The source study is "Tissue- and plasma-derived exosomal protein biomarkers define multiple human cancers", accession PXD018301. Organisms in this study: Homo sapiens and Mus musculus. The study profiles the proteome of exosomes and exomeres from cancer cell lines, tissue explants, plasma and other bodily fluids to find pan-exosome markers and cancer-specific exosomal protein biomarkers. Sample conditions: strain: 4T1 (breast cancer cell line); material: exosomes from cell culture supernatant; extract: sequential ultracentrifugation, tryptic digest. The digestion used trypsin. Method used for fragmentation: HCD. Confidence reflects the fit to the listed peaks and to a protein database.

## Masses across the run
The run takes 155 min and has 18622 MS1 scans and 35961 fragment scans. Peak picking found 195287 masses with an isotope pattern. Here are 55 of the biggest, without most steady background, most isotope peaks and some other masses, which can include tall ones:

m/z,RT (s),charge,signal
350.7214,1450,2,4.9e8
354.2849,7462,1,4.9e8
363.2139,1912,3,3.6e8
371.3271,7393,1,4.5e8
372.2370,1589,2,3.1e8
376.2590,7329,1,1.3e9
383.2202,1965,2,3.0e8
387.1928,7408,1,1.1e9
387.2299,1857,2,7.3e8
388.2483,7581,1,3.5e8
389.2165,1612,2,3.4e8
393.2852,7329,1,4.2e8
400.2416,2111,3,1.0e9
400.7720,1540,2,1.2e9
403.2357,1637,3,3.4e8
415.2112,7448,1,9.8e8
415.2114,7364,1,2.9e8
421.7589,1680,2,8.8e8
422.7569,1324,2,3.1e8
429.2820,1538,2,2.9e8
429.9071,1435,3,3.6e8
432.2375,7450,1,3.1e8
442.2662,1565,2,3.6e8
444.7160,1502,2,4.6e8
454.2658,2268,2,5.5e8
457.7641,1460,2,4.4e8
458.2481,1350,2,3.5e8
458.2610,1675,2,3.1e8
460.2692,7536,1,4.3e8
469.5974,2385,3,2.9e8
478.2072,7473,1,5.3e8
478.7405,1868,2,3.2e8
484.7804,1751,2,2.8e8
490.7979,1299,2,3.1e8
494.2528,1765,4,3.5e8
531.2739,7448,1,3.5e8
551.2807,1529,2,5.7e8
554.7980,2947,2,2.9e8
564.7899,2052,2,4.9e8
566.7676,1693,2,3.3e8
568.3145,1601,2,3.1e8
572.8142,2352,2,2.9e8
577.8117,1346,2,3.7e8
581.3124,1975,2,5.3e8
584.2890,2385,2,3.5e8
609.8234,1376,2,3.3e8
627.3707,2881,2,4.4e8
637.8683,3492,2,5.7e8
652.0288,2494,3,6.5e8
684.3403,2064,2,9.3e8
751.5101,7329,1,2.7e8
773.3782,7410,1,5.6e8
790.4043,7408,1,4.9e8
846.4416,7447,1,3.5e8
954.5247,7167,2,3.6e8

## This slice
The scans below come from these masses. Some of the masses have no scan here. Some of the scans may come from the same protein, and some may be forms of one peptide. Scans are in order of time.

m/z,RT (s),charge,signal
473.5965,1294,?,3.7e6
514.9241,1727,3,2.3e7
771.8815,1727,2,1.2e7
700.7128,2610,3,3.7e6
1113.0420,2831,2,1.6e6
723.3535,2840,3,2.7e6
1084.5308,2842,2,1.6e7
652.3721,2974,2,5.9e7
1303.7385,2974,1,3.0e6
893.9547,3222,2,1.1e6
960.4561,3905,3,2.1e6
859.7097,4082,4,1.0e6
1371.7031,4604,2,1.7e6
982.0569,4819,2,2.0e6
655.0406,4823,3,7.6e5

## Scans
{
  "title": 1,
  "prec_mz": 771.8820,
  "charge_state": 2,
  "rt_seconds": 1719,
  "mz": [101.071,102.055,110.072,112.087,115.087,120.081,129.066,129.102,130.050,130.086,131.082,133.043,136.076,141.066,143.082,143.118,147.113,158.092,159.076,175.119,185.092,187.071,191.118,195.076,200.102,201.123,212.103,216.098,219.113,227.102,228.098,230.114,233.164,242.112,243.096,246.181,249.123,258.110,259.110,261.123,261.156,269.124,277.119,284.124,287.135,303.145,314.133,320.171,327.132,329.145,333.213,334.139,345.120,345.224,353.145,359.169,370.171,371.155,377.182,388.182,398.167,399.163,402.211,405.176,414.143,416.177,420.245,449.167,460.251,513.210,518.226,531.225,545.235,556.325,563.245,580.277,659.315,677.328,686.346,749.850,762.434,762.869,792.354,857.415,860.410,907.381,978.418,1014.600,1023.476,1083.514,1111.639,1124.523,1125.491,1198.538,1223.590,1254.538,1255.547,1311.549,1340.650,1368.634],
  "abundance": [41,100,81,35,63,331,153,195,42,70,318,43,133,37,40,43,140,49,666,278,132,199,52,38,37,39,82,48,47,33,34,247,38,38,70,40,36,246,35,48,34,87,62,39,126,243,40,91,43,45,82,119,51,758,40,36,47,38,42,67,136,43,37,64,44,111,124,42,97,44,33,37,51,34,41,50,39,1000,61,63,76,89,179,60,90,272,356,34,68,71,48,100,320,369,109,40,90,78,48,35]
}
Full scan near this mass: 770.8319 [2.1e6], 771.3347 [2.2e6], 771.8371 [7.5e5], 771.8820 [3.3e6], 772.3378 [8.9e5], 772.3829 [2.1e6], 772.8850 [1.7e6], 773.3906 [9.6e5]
Rank 1: YRVTYSSPEDGIR (0.99)
Protein: Fibronectin (Fn1, P11276)
Matched peaks: 175.119 -> y1+ | 345.224 -> y3+ | 460.251 -> y4+ | 686.346 -> y6+ | 860.410 -> y8+ | 1023.476 -> y9+ | 1124.523 -> y10+ | 1223.590 -> y11+ | 320.171 -> b2+ | 857.415 -> b7+ | 1083.514 -> b9+ | 1198.538 -> b10+ | 1368.634 -> b12+ | 158.092 -> y1-NH3+ | 303.145 -> b2-NH3+ | 402.211 -> b3-NH3+ | 377.182 -> b6-NH3++ | 1340.650 -> a12+ | 762.869 -> parent-H2O++ | 314.133 -> internal-SPE | 102.055 -> imm. E | 112.087 -> imm. R-NH3 | 136.076 -> imm. Y
Further peaks fit a co-eluting peptide: SAAGEFADDPC[Carbamidomethyl]SSVK/2 at m/z 770.83, with 147.113 -> y1+ | 159.076 -> b2+ | 230.114 -> b3+ | 246.181 -> y2+ | 287.135 -> b4+ | 333.213 -> y3+ | 416.177 -> b5+ | 420.245 -> y4+ | 563.245 -> b6+ | 580.277 -> y5+ | 677.328 -> y6+ | 792.354 -> y7+ | 907.381 -> y8+ | 978.418 -> y9+ | 1125.491 -> y10+ | 1254.538 -> y11+ | 1311.549 -> y12+

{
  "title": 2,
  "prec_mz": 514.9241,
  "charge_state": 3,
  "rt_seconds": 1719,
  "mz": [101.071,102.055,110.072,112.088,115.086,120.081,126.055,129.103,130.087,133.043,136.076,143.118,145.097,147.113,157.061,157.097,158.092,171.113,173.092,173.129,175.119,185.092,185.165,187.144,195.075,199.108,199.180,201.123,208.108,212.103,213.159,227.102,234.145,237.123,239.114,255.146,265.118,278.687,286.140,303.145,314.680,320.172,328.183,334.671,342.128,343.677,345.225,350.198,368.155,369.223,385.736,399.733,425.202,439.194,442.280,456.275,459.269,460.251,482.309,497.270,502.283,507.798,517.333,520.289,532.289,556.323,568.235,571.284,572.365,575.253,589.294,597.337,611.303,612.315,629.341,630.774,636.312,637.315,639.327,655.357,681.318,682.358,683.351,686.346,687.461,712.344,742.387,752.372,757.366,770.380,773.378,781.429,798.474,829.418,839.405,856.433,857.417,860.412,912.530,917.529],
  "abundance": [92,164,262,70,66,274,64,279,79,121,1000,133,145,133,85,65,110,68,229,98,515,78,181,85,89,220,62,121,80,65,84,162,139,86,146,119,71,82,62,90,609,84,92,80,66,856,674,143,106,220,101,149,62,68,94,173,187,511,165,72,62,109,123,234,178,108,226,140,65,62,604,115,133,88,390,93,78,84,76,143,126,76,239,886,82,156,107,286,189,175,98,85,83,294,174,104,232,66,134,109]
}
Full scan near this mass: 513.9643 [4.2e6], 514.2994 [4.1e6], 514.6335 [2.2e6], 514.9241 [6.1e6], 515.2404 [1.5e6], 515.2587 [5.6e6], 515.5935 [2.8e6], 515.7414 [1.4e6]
The same neutral mass as scan 1, in a different charge state and at about the same time. Shared peaks include that scan's b2+, b7+, y1+, y3+, y4+, y6+ and y8+.
Rank 1: YRVTYSSPEDGIR (0.99)
Protein: Fibronectin (Fn1, P11276)
Matched peaks: 175.119 -> y1+ | 345.225 -> y3+ | 460.251 -> y4+ | 589.294 -> y5+ | 686.346 -> y6+ | 343.677 -> y6++ | 773.378 -> y7+ | 860.412 -> y8+ | 320.172 -> b2+ | 520.289 -> b4+ | 683.351 -> b5+ | 770.380 -> b6+ | 857.417 -> b7+ | 158.092 -> y1-NH3+ | 571.284 -> y5-H2O+ | 334.671 -> y6-H2O++ | 303.145 -> b2-NH3+ | 752.372 -> b6-H2O+ | 839.405 -> b7-H2O+ | 655.357 -> a5+ | 742.387 -> a6+ | 829.418 -> a7+ | 143.118 -> internal-GI-CO | 157.097 -> internal-SP-CO | 171.113 -> internal-GI | 173.129 -> internal-VT-CO | 185.092 -> internal-SP | 199.108 -> internal-PE-CO | 201.123 -> internal-VT | 227.102 -> internal-PE | 237.123 -> internal-TY-CO | 265.118 -> internal-TY | 286.140 -> internal-DGI | 342.128 -> internal-PED | 102.055 -> imm. E | 112.088 -> imm. R-NH3 | 136.076 -> imm. Y

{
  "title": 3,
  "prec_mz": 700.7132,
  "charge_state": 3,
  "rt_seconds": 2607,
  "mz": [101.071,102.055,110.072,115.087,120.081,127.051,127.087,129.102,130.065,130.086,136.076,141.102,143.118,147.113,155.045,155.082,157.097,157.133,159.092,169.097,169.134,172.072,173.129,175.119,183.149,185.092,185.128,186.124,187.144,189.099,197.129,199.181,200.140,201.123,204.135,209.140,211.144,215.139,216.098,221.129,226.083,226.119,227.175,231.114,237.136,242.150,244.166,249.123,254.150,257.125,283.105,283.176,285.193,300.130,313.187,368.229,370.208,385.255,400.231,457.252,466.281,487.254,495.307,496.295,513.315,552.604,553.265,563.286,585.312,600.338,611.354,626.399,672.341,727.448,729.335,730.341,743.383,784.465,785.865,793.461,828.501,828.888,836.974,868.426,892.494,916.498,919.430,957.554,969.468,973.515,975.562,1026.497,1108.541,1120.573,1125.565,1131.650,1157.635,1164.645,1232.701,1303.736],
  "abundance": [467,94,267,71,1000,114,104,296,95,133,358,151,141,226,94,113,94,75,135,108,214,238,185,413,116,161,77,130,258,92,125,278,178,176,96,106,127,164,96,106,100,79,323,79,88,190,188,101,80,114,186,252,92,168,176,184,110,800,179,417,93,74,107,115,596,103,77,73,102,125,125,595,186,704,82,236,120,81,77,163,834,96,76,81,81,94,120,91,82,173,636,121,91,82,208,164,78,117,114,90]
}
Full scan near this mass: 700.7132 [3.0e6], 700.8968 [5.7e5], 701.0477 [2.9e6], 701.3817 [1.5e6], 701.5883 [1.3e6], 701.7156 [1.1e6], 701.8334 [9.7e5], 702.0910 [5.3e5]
Rank 1: GNQQSPK[Carbamidomethyl]ATGVFTTLQPLR (0.75)
Protein: Fibronectin (Fn1, P11276), if the peptide is right
Matched peaks: 175.119 -> y1+ | 385.255 -> y3+ | 513.315 -> y4+ | 626.399 -> y5+ | 727.448 -> y6+ | 828.501 -> y7+ | 975.562 -> y8+ | 1131.650 -> y10+ | 1232.701 -> y11+ | 1303.736 -> y12+ | 793.461 -> y14++ | 836.974 -> y15++ | 172.072 -> b2+ | 300.130 -> b3+ | 868.426 -> b8+ | 969.468 -> b9+ | 1026.497 -> b10+ | 1125.565 -> b11+ | 563.286 -> b11++ | 368.229 -> y3-NH3+ | 495.307 -> y4-H2O+ | 957.554 -> y8-H2O+ | 892.494 -> y16-NH3++ | 155.045 -> b2-NH3+ | 283.105 -> b3-NH3+ | 1108.541 -> b11-NH3+ | 129.102 -> internal-GV-CO | 157.097 -> internal-GV | 183.149 -> internal-PL-CO | 185.092 -> internal-SP | 187.144 -> internal-TL-CO | 197.129 -> internal-TL-H2O | 211.144 -> internal-PL | 215.139 -> internal-TL | 216.098 -> internal-QS | 221.129 -> internal-FT-CO | 226.119 -> internal-QP | 231.114 -> internal-FT-H2O | 242.150 -> internal-LQ | 249.123 -> internal-FT | 257.125 -> internal-QQ | 283.176 -> internal-PK[Carbamidomethyl] | 370.208 -> internal-SPK[Carbamidomethyl] | 611.354 -> internal-PK[Carbamidomethyl]ATGV | 101.071 -> imm. Q | 120.081 -> imm. F

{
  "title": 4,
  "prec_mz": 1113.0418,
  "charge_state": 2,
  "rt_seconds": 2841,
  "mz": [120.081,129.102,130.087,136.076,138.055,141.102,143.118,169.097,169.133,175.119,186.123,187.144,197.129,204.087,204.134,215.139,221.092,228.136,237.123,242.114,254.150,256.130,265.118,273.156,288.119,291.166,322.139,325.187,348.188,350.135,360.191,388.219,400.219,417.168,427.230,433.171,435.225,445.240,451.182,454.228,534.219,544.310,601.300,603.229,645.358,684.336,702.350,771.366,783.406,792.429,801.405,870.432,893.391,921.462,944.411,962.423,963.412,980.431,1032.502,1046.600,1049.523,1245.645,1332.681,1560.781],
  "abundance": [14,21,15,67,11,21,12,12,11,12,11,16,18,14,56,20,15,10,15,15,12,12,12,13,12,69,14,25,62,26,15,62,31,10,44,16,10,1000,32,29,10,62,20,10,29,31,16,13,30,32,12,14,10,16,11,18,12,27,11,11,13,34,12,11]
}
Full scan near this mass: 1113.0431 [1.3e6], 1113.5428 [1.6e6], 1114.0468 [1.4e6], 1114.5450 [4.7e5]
Rank 1: none found

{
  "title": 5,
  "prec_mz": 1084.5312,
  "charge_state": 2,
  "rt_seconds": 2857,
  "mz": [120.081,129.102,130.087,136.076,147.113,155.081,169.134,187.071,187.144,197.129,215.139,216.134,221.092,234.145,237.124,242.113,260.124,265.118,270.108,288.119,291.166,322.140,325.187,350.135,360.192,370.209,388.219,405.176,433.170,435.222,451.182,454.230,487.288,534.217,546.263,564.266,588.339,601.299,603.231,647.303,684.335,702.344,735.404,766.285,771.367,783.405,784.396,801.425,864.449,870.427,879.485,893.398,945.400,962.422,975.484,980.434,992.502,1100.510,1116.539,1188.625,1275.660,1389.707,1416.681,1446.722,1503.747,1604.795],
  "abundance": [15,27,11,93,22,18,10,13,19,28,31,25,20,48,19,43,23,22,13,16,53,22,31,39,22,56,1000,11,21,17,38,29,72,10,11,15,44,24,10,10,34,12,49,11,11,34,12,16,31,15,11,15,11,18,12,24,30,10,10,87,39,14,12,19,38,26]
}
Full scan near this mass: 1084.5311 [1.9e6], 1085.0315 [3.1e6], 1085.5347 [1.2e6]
Rank 1: ITYGETGGNSPVQEFTVPGSK (0.99)
Protein: Fibronectin (Fn1, P11276)
Matched peaks: 147.113 -> y1+ | 234.145 -> y2+ | 291.166 -> y3+ | 388.219 -> y4+ | 487.288 -> y5+ | 588.339 -> y6+ | 735.404 -> y7+ | 864.449 -> y8+ | 992.502 -> y9+ | 1188.625 -> y11+ | 1275.660 -> y12+ | 1389.707 -> y13+ | 1446.722 -> y14+ | 1503.747 -> y15+ | 1604.795 -> y16+ | 215.139 -> b2+ | 435.222 -> b4+ | 564.266 -> b5+ | 893.398 -> b9+ | 980.434 -> b10+ | 129.102 -> y1-H2O+ | 130.087 -> y1-NH3+ | 216.134 -> y2-H2O+ | 370.209 -> y4-H2O+ | 975.484 -> y9-NH3+ | 197.129 -> b2-H2O+ | 360.192 -> b3-H2O+ | 647.303 -> b6-H2O+ | 962.422 -> b10-H2O+ | 187.144 -> a2+ | 155.081 -> internal-PG | 187.071 -> internal-GE | 221.092 -> internal-YG | 237.124 -> internal-TY-CO | 242.113 -> internal-PGS | 265.118 -> internal-TY | 270.108 -> internal-GET-H2O | 288.119 -> internal-GET | 322.140 -> internal-TYG | 325.187 -> internal-PVQ | 350.135 -> internal-YGE | 405.176 -> internal-QEF | 451.182 -> internal-TYGE | 454.230 -> internal-PVQE | 601.299 -> internal-PVQEF | 702.344 -> internal-PVQEFT | 120.081 -> imm. F | 136.076 -> imm. Y

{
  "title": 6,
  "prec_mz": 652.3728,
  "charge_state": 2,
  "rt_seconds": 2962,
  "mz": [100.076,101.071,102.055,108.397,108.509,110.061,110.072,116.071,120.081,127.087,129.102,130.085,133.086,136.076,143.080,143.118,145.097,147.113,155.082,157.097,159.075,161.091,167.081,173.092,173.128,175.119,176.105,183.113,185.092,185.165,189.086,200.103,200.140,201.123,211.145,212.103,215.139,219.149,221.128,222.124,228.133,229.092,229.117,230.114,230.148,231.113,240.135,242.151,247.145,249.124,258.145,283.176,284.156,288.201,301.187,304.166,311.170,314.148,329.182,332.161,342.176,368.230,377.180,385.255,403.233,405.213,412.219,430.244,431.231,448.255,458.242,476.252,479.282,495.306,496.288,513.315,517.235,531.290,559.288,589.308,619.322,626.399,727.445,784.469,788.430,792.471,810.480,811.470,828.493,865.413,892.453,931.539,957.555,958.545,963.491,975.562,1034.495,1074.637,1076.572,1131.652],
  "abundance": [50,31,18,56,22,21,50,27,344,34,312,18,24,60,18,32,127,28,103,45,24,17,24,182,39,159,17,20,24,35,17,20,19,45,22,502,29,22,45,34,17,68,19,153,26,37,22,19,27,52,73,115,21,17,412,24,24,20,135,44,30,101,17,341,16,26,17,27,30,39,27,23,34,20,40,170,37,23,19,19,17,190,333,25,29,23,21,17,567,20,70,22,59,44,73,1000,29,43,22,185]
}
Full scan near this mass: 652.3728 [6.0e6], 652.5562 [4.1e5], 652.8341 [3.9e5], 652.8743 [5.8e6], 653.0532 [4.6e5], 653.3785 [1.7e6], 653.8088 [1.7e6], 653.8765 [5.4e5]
Rank 1: ATGVFTTLQPLR (0.99)
Protein: Fibronectin (Fn1, P11276)
Matched peaks: 175.119 -> y1+ | 288.201 -> y2+ | 385.255 -> y3+ | 513.315 -> y4+ | 626.399 -> y5+ | 727.445 -> y6+ | 828.493 -> y7+ | 975.562 -> y8+ | 1074.637 -> y9+ | 1131.652 -> y10+ | 173.092 -> b2+ | 230.114 -> b3+ | 329.182 -> b4+ | 476.252 -> b5+ | 368.230 -> y3-NH3+ | 495.306 -> y4-H2O+ | 496.288 -> y4-NH3+ | 810.480 -> y7-H2O+ | 811.470 -> y7-NH3+ | 957.555 -> y8-H2O+ | 479.282 -> y8-H2O++ | 155.082 -> b2-H2O+ | 212.103 -> b3-H2O+ | 311.170 -> b4-H2O+ | 458.242 -> b5-H2O+ | 559.288 -> b6-H2O+ | 145.097 -> a2+ | 301.187 -> a4+ | 448.255 -> a5+ | 129.102 -> internal-GV-CO | 157.097 -> internal-GV | 159.075 -> internal-TG | 211.145 -> internal-PL | 215.139 -> internal-TL | 219.149 -> internal-VF-CO | 221.128 -> internal-FT-CO | 231.113 -> internal-FT-H2O | 240.135 -> internal-TGV-H2O | 242.151 -> internal-LQ | 247.145 -> internal-VF | 249.124 -> internal-FT | 258.145 -> internal-TGV | 304.166 -> internal-GVF | 405.213 -> internal-TGVF | 101.071 -> imm. Q | 120.081 -> imm. F

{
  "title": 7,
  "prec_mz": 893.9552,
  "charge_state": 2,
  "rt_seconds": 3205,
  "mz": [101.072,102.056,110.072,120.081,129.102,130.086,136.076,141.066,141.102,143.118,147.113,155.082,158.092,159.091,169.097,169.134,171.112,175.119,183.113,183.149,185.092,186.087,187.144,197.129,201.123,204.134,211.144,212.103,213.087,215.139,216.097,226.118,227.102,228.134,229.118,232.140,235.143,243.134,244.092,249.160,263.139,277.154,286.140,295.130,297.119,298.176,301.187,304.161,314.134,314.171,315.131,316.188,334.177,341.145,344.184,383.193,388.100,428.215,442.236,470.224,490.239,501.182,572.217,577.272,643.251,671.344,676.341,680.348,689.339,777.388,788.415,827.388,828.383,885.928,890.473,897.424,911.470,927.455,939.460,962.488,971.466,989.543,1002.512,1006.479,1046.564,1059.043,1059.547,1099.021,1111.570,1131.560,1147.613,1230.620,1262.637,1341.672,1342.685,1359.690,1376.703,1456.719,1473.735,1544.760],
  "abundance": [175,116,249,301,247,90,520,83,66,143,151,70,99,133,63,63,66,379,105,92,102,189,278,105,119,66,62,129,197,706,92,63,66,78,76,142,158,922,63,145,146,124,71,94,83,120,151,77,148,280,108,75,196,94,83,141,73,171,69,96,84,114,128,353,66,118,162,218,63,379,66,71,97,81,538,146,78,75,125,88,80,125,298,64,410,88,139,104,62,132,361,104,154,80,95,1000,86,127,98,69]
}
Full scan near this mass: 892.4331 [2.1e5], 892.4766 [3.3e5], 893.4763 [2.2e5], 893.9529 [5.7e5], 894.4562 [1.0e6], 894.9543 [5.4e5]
Rank 1: LEANPDTGVLTVSWER (0.99)
Protein: Fibronectin (Fn1, P11276)
Matched peaks: 175.119 -> y1+ | 304.161 -> y2+ | 490.239 -> y3+ | 577.272 -> y4+ | 676.341 -> y5+ | 777.388 -> y6+ | 890.473 -> y7+ | 989.543 -> y8+ | 1046.564 -> y9+ | 1147.613 -> y10+ | 1262.637 -> y11+ | 1359.690 -> y12+ | 680.348 -> y12++ | 1473.735 -> y13+ | 1544.760 -> y14+ | 243.134 -> b2+ | 314.171 -> b3+ | 428.215 -> b4+ | 897.424 -> b9+ | 1111.570 -> b11+ | 158.092 -> y1-NH3+ | 1341.672 -> y12-H2O+ | 671.344 -> y12-H2O++ | 215.139 -> a2+ | 183.113 -> internal-TV-H2O | 185.092 -> internal-PD-CO | 186.087 -> internal-AN | 201.123 -> internal-TV | 212.103 -> internal-NP | 213.087 -> internal-PD | 297.119 -> internal-EAN-H2O | 314.134 -> internal-PDT | 315.131 -> internal-EAN | 470.224 -> internal-PDTGV | 102.056 -> imm. E | 159.091 -> imm. W | 1342.685 -> y12-H2O+ 13C

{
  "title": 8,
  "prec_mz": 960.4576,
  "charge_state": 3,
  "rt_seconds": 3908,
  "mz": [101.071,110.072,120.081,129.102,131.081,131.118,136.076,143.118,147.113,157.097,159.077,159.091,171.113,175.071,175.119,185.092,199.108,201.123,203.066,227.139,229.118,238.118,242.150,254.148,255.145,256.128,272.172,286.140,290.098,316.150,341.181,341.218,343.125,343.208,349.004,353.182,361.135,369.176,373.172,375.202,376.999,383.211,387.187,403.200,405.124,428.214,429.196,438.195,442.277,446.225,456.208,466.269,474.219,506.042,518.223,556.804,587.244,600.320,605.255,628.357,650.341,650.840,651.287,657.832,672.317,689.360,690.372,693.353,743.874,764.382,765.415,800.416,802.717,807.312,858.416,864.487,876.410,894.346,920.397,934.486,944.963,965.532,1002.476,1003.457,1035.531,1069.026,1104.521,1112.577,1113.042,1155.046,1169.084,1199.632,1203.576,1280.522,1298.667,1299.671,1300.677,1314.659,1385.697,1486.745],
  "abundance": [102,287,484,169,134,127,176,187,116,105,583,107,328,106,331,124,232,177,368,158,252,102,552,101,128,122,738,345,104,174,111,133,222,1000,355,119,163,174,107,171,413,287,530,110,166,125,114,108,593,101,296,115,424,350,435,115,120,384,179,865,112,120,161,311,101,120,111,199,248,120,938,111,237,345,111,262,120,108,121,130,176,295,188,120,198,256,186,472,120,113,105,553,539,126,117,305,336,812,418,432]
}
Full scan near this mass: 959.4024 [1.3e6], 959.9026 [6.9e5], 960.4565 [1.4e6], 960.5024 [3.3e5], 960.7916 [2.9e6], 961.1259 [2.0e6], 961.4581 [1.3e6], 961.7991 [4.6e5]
Rank 1: TGLDSPTGFDSSDITAN[Deamidated]SFTVHWVAPR (0.99)
Protein: Fibronectin (Fn1, P11276)
Matched peaks: 175.119 -> y1+ | 272.172 -> y2+ | 343.208 -> y3+ | 442.277 -> y4+ | 628.357 -> y5+ | 765.415 -> y6+ | 383.211 -> y6++ | 864.487 -> y7+ | 965.532 -> y8+ | 556.804 -> y9++ | 1199.632 -> y10+ | 600.320 -> y10++ | 1314.659 -> y11+ | 657.832 -> y11++ | 1385.697 -> y12+ | 693.353 -> y12++ | 1486.745 -> y13+ | 743.874 -> y13++ | 800.416 -> y14++ | 944.963 -> y17++ | 1002.476 -> y18++ | 1104.521 -> y20++ | 1155.046 -> y21++ | 1203.576 -> y22++ | 159.077 -> b2+ | 387.187 -> b4+ | 474.219 -> b5+ | 672.317 -> b7+ | 876.410 -> b9+ | 1280.522 -> b13+ | 255.145 -> y2-NH3+ | 254.148 -> b3-H2O+ | 369.176 -> b4-H2O+ | 456.208 -> b5-H2O+ | 131.081 -> a2+ | 446.225 -> a5+ | 143.118 -> internal-GL-CO | 157.097 -> internal-SP-CO | 171.113 -> internal-GL | 175.071 -> internal-SS | 185.092 -> internal-SP | 199.108 -> internal-PT | 201.123 -> internal-TV | 203.066 -> internal-DS | 229.118 -> internal-LD | 238.118 -> internal-PTG-H2O | 256.128 -> internal-PTG | 286.140 -> internal-GLD | 290.098 -> internal-DSS | 316.150 -> internal-LDS | 373.172 -> internal-GLDS | 403.200 -> internal-PTGF | 405.124 -> internal-DSSD | 518.223 -> internal-PTGFD | 605.255 -> internal-PTGFDS | 110.072 -> imm. H | 120.081 -> imm. F | 159.091 -> imm. W

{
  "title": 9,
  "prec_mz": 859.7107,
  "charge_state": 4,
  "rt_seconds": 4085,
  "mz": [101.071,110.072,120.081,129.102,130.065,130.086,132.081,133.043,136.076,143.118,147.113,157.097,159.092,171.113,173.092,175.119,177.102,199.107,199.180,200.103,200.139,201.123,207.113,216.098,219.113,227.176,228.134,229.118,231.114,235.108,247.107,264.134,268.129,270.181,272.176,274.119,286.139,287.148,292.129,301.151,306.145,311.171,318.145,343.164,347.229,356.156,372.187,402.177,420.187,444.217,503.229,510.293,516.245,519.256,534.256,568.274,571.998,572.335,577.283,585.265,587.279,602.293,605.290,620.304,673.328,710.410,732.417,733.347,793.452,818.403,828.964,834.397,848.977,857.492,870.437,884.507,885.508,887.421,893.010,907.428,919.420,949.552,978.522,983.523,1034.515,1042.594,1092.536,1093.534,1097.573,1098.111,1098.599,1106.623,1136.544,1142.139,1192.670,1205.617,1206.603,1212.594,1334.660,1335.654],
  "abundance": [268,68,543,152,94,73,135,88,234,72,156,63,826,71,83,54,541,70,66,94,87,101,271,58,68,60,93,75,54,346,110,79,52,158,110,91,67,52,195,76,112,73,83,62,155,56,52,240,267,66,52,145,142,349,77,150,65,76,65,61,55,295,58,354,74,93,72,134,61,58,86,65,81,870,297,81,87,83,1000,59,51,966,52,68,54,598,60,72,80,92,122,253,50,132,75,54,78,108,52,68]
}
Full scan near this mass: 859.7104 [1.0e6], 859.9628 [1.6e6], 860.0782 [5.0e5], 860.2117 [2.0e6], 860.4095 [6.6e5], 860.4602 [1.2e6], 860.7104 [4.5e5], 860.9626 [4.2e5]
Rank 1: [Carbamidomethyl]-FSQVTPTSFTAQWIAPSVQLTGYRVRVNPK (0.35)
Protein: Fibronectin (Fn1, P11276), if the peptide is right
Matched peaks: 147.113 -> y1+ | 857.492 -> y15++ | 571.998 -> y15+++ | 893.010 -> y16++ | 949.552 -> y17++ | 1042.594 -> y18++ | 1106.623 -> y19++ | 1142.139 -> y20++ | 1192.670 -> y21++ | 292.129 -> b2+ | 420.187 -> b3+ | 519.256 -> b4+ | 620.304 -> b5+ | 818.403 -> b7+ | 129.102 -> y1-H2O+ | 130.086 -> y1-NH3+ | 848.977 -> y15-NH3++ | 1098.111 -> y19-NH3++ | 274.119 -> b2-H2O+ | 402.177 -> b3-H2O+ | 602.293 -> b5-H2O+ | 887.421 -> b8-H2O+ | 177.102 -> a1+ | 264.134 -> a2+ | 171.113 -> internal-TP-CO | 173.092 -> internal-TA | 199.107 -> internal-TP | 200.103 -> internal-AQ | 200.139 -> internal-QV-CO | 201.123 -> internal-VT | 207.113 -> internal-SF-CO | 216.098 -> internal-SQ | 228.134 -> internal-QV | 235.108 -> internal-SF | 268.129 -> internal-PTS-H2O | 286.139 -> internal-PTS | 301.151 -> internal-TAQ | 311.171 -> internal-VNP | 534.256 -> internal-PTSFT | 605.290 -> internal-PTSFTA | 101.071 -> imm. Q | 120.081 -> imm. F | 136.076 -> imm. Y | 159.092 -> imm. W | 572.335 -> y15+++ 13C

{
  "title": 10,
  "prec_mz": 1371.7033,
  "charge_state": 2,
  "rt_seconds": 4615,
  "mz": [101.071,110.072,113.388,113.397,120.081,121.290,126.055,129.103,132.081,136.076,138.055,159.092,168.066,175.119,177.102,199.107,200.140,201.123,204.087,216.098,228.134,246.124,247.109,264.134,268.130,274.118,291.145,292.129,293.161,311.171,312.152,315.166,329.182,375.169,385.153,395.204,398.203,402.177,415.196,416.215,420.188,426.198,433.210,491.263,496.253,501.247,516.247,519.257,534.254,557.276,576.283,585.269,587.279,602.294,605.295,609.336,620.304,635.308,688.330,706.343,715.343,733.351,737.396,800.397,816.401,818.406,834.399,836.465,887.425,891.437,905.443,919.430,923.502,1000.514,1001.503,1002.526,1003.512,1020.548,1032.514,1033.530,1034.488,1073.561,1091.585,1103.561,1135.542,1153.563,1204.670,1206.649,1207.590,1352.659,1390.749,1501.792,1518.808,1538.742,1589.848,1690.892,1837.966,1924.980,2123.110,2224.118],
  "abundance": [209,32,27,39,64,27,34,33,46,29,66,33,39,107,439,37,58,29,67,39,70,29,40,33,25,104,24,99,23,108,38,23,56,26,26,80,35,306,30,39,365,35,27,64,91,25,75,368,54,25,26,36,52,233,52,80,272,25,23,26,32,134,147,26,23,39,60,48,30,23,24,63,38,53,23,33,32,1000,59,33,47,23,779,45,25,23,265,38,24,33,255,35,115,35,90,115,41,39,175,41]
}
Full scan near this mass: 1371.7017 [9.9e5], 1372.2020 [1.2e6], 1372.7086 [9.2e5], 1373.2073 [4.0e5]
Rank 1: [Carbamidomethyl]-FSQVTPTSFTAQWIAPSVQLTGYR (0.75)
Protein: Fibronectin (Fn1, P11276), if the peptide is right
Matched peaks: 175.119 -> y1+ | 395.204 -> y3+ | 496.253 -> y4+ | 609.336 -> y5+ | 737.396 -> y6+ | 836.465 -> y7+ | 923.502 -> y8+ | 1020.548 -> y9+ | 1091.585 -> y10+ | 1204.670 -> y11+ | 1390.749 -> y12+ | 1518.808 -> y13+ | 1589.848 -> y14+ | 1690.892 -> y15+ | 1837.966 -> y16+ | 1924.980 -> y17+ | 2123.110 -> y19+ | 292.129 -> b2+ | 420.188 -> b3+ | 519.257 -> b4+ | 620.304 -> b5+ | 818.406 -> b7+ | 905.443 -> b8+ | 1153.563 -> b10+ | 1352.659 -> b12+ | 1538.742 -> b13+ | 1501.792 -> y13-NH3+ | 1103.561 -> y20-H2O++ | 274.118 -> b2-H2O+ | 402.177 -> b3-H2O+ | 501.247 -> b4-H2O+ | 602.294 -> b5-H2O+ | 800.397 -> b7-H2O+ | 887.425 -> b8-H2O+ | 1034.488 -> b9-H2O+ | 1135.542 -> b10-H2O+ | 177.102 -> a1+ | 264.134 -> a2+ | 491.263 -> a4+ | 199.107 -> internal-TP | 200.140 -> internal-QV-CO | 201.123 -> internal-VT | 216.098 -> internal-SQ | 228.134 -> internal-QV | 311.171 -> internal-QVT-H2O | 315.166 -> internal-SQV | 329.182 -> internal-QVT | 416.215 -> internal-SQVT | 433.210 -> internal-PTSF | 534.254 -> internal-PTSFT | 605.295 -> internal-PTSFTA | 101.071 -> imm. Q | 120.081 -> imm. F | 136.076 -> imm. Y | 159.092 -> imm. W

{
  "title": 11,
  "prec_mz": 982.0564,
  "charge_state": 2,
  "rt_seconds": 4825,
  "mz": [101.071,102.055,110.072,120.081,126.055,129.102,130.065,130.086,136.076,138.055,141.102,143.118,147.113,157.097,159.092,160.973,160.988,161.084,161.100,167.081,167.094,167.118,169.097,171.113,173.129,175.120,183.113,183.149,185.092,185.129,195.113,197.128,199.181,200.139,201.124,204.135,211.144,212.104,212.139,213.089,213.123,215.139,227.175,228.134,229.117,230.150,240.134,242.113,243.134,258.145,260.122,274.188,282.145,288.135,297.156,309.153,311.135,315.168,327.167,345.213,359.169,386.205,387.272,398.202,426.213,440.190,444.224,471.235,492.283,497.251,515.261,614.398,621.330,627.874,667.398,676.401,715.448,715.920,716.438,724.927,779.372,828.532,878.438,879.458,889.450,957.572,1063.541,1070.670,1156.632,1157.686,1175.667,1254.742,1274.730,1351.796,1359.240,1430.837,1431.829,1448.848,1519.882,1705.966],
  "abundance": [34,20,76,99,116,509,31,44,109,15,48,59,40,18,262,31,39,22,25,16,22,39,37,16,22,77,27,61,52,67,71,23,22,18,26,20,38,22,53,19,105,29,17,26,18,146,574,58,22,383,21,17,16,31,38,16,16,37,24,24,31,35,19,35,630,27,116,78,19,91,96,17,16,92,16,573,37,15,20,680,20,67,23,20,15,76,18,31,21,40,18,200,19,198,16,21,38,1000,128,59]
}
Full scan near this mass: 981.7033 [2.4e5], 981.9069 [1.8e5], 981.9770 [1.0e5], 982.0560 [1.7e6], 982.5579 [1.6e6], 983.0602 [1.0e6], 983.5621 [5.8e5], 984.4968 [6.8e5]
Rank 1: [Carbamidomethyl]-VTWAPPPSIELTNLLVR (0.85)
Protein: Fibronectin (Fn1, P11276)
Matched peaks: 175.120 -> y1+ | 274.188 -> y2+ | 387.272 -> y3+ | 614.398 -> y5+ | 715.448 -> y6+ | 828.532 -> y7+ | 957.572 -> y8+ | 1157.686 -> y10+ | 1254.742 -> y11+ | 627.874 -> y11++ | 1351.796 -> y12+ | 676.401 -> y12++ | 1448.848 -> y13+ | 724.927 -> y13++ | 1519.882 -> y14+ | 1705.966 -> y15+ | 157.097 -> b1+ | 258.145 -> b2+ | 444.224 -> b3+ | 515.261 -> b4+ | 667.398 -> y12-H2O++ | 1430.837 -> y13-H2O+ | 1431.829 -> y13-NH3+ | 715.920 -> y13-H2O++ | 240.134 -> b2-H2O+ | 426.213 -> b3-H2O+ | 497.251 -> b4-H2O+ | 129.102 -> a1+ | 230.150 -> a2+ | 141.102 -> internal-AP-CO | 167.081 -> internal-PS-H2O | 167.118 -> internal-PP-CO | 169.097 -> internal-AP | 173.129 -> internal-SI-CO | 183.113 -> internal-SI-H2O | 185.092 -> internal-PS | 195.113 -> internal-PP | 197.128 -> internal-LT-H2O | 199.181 -> internal-LL-CO | 200.139 -> internal-NL-CO | 201.124 -> internal-SI | 215.139 -> internal-LT | 227.175 -> internal-LL | 228.134 -> internal-NL | 243.134 -> internal-IE | 282.145 -> internal-PPS | 288.135 -> internal-TW | 359.169 -> internal-TWA | 492.283 -> internal-PPPSI | 102.055 -> imm. E | 159.092 -> imm. W

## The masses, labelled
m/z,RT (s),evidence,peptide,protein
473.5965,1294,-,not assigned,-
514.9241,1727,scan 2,YRVTYSSPEDGIR,Fn1
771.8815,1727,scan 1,YRVTYSSPEDGIR,Fn1
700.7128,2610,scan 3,GNQQSPK[Carbamidomethyl]ATGVFTTLQPLR (uncertain),"Fn1, if the peptide is right"
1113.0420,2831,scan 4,not assigned,-
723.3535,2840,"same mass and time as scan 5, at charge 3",ITYGETGGNSPVQEFTVPGSK,Fn1
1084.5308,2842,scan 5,ITYGETGGNSPVQEFTVPGSK,Fn1
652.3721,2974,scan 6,ATGVFTTLQPLR,Fn1
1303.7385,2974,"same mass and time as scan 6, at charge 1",ATGVFTTLQPLR,Fn1
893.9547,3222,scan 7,LEANPDTGVLTVSWER,Fn1
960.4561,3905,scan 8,TGLDSPTGFDSSDITAN[Deamidated]SFTVHWVAPR,Fn1
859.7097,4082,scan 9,[Carbamidomethyl]-FSQVTPTSFTAQWIAPSVQLTGYRVRVNPK (only a guess),"Fn1, if the peptide is right"
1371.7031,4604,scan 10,[Carbamidomethyl]-FSQVTPTSFTAQWIAPSVQLTGYR (uncertain),"Fn1, if the peptide is right"
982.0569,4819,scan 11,[Carbamidomethyl]-VTWAPPPSIELTNLLVR,Fn1
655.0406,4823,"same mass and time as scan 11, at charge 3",[Carbamidomethyl]-VTWAPPPSIELTNLLVR,Fn1

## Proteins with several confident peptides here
- Scans 1, 2, 5, 6, 7, 8 and 11: 6 peptides of Fibronectin (Fn1, P11276). These scans cover residues 1077-1088, 1181-1196, 1375-1391, 1446-1472, 1570-1590 and 1752-1764 of its 2477 residues. Scans 3, 9 and 10 may belong here too.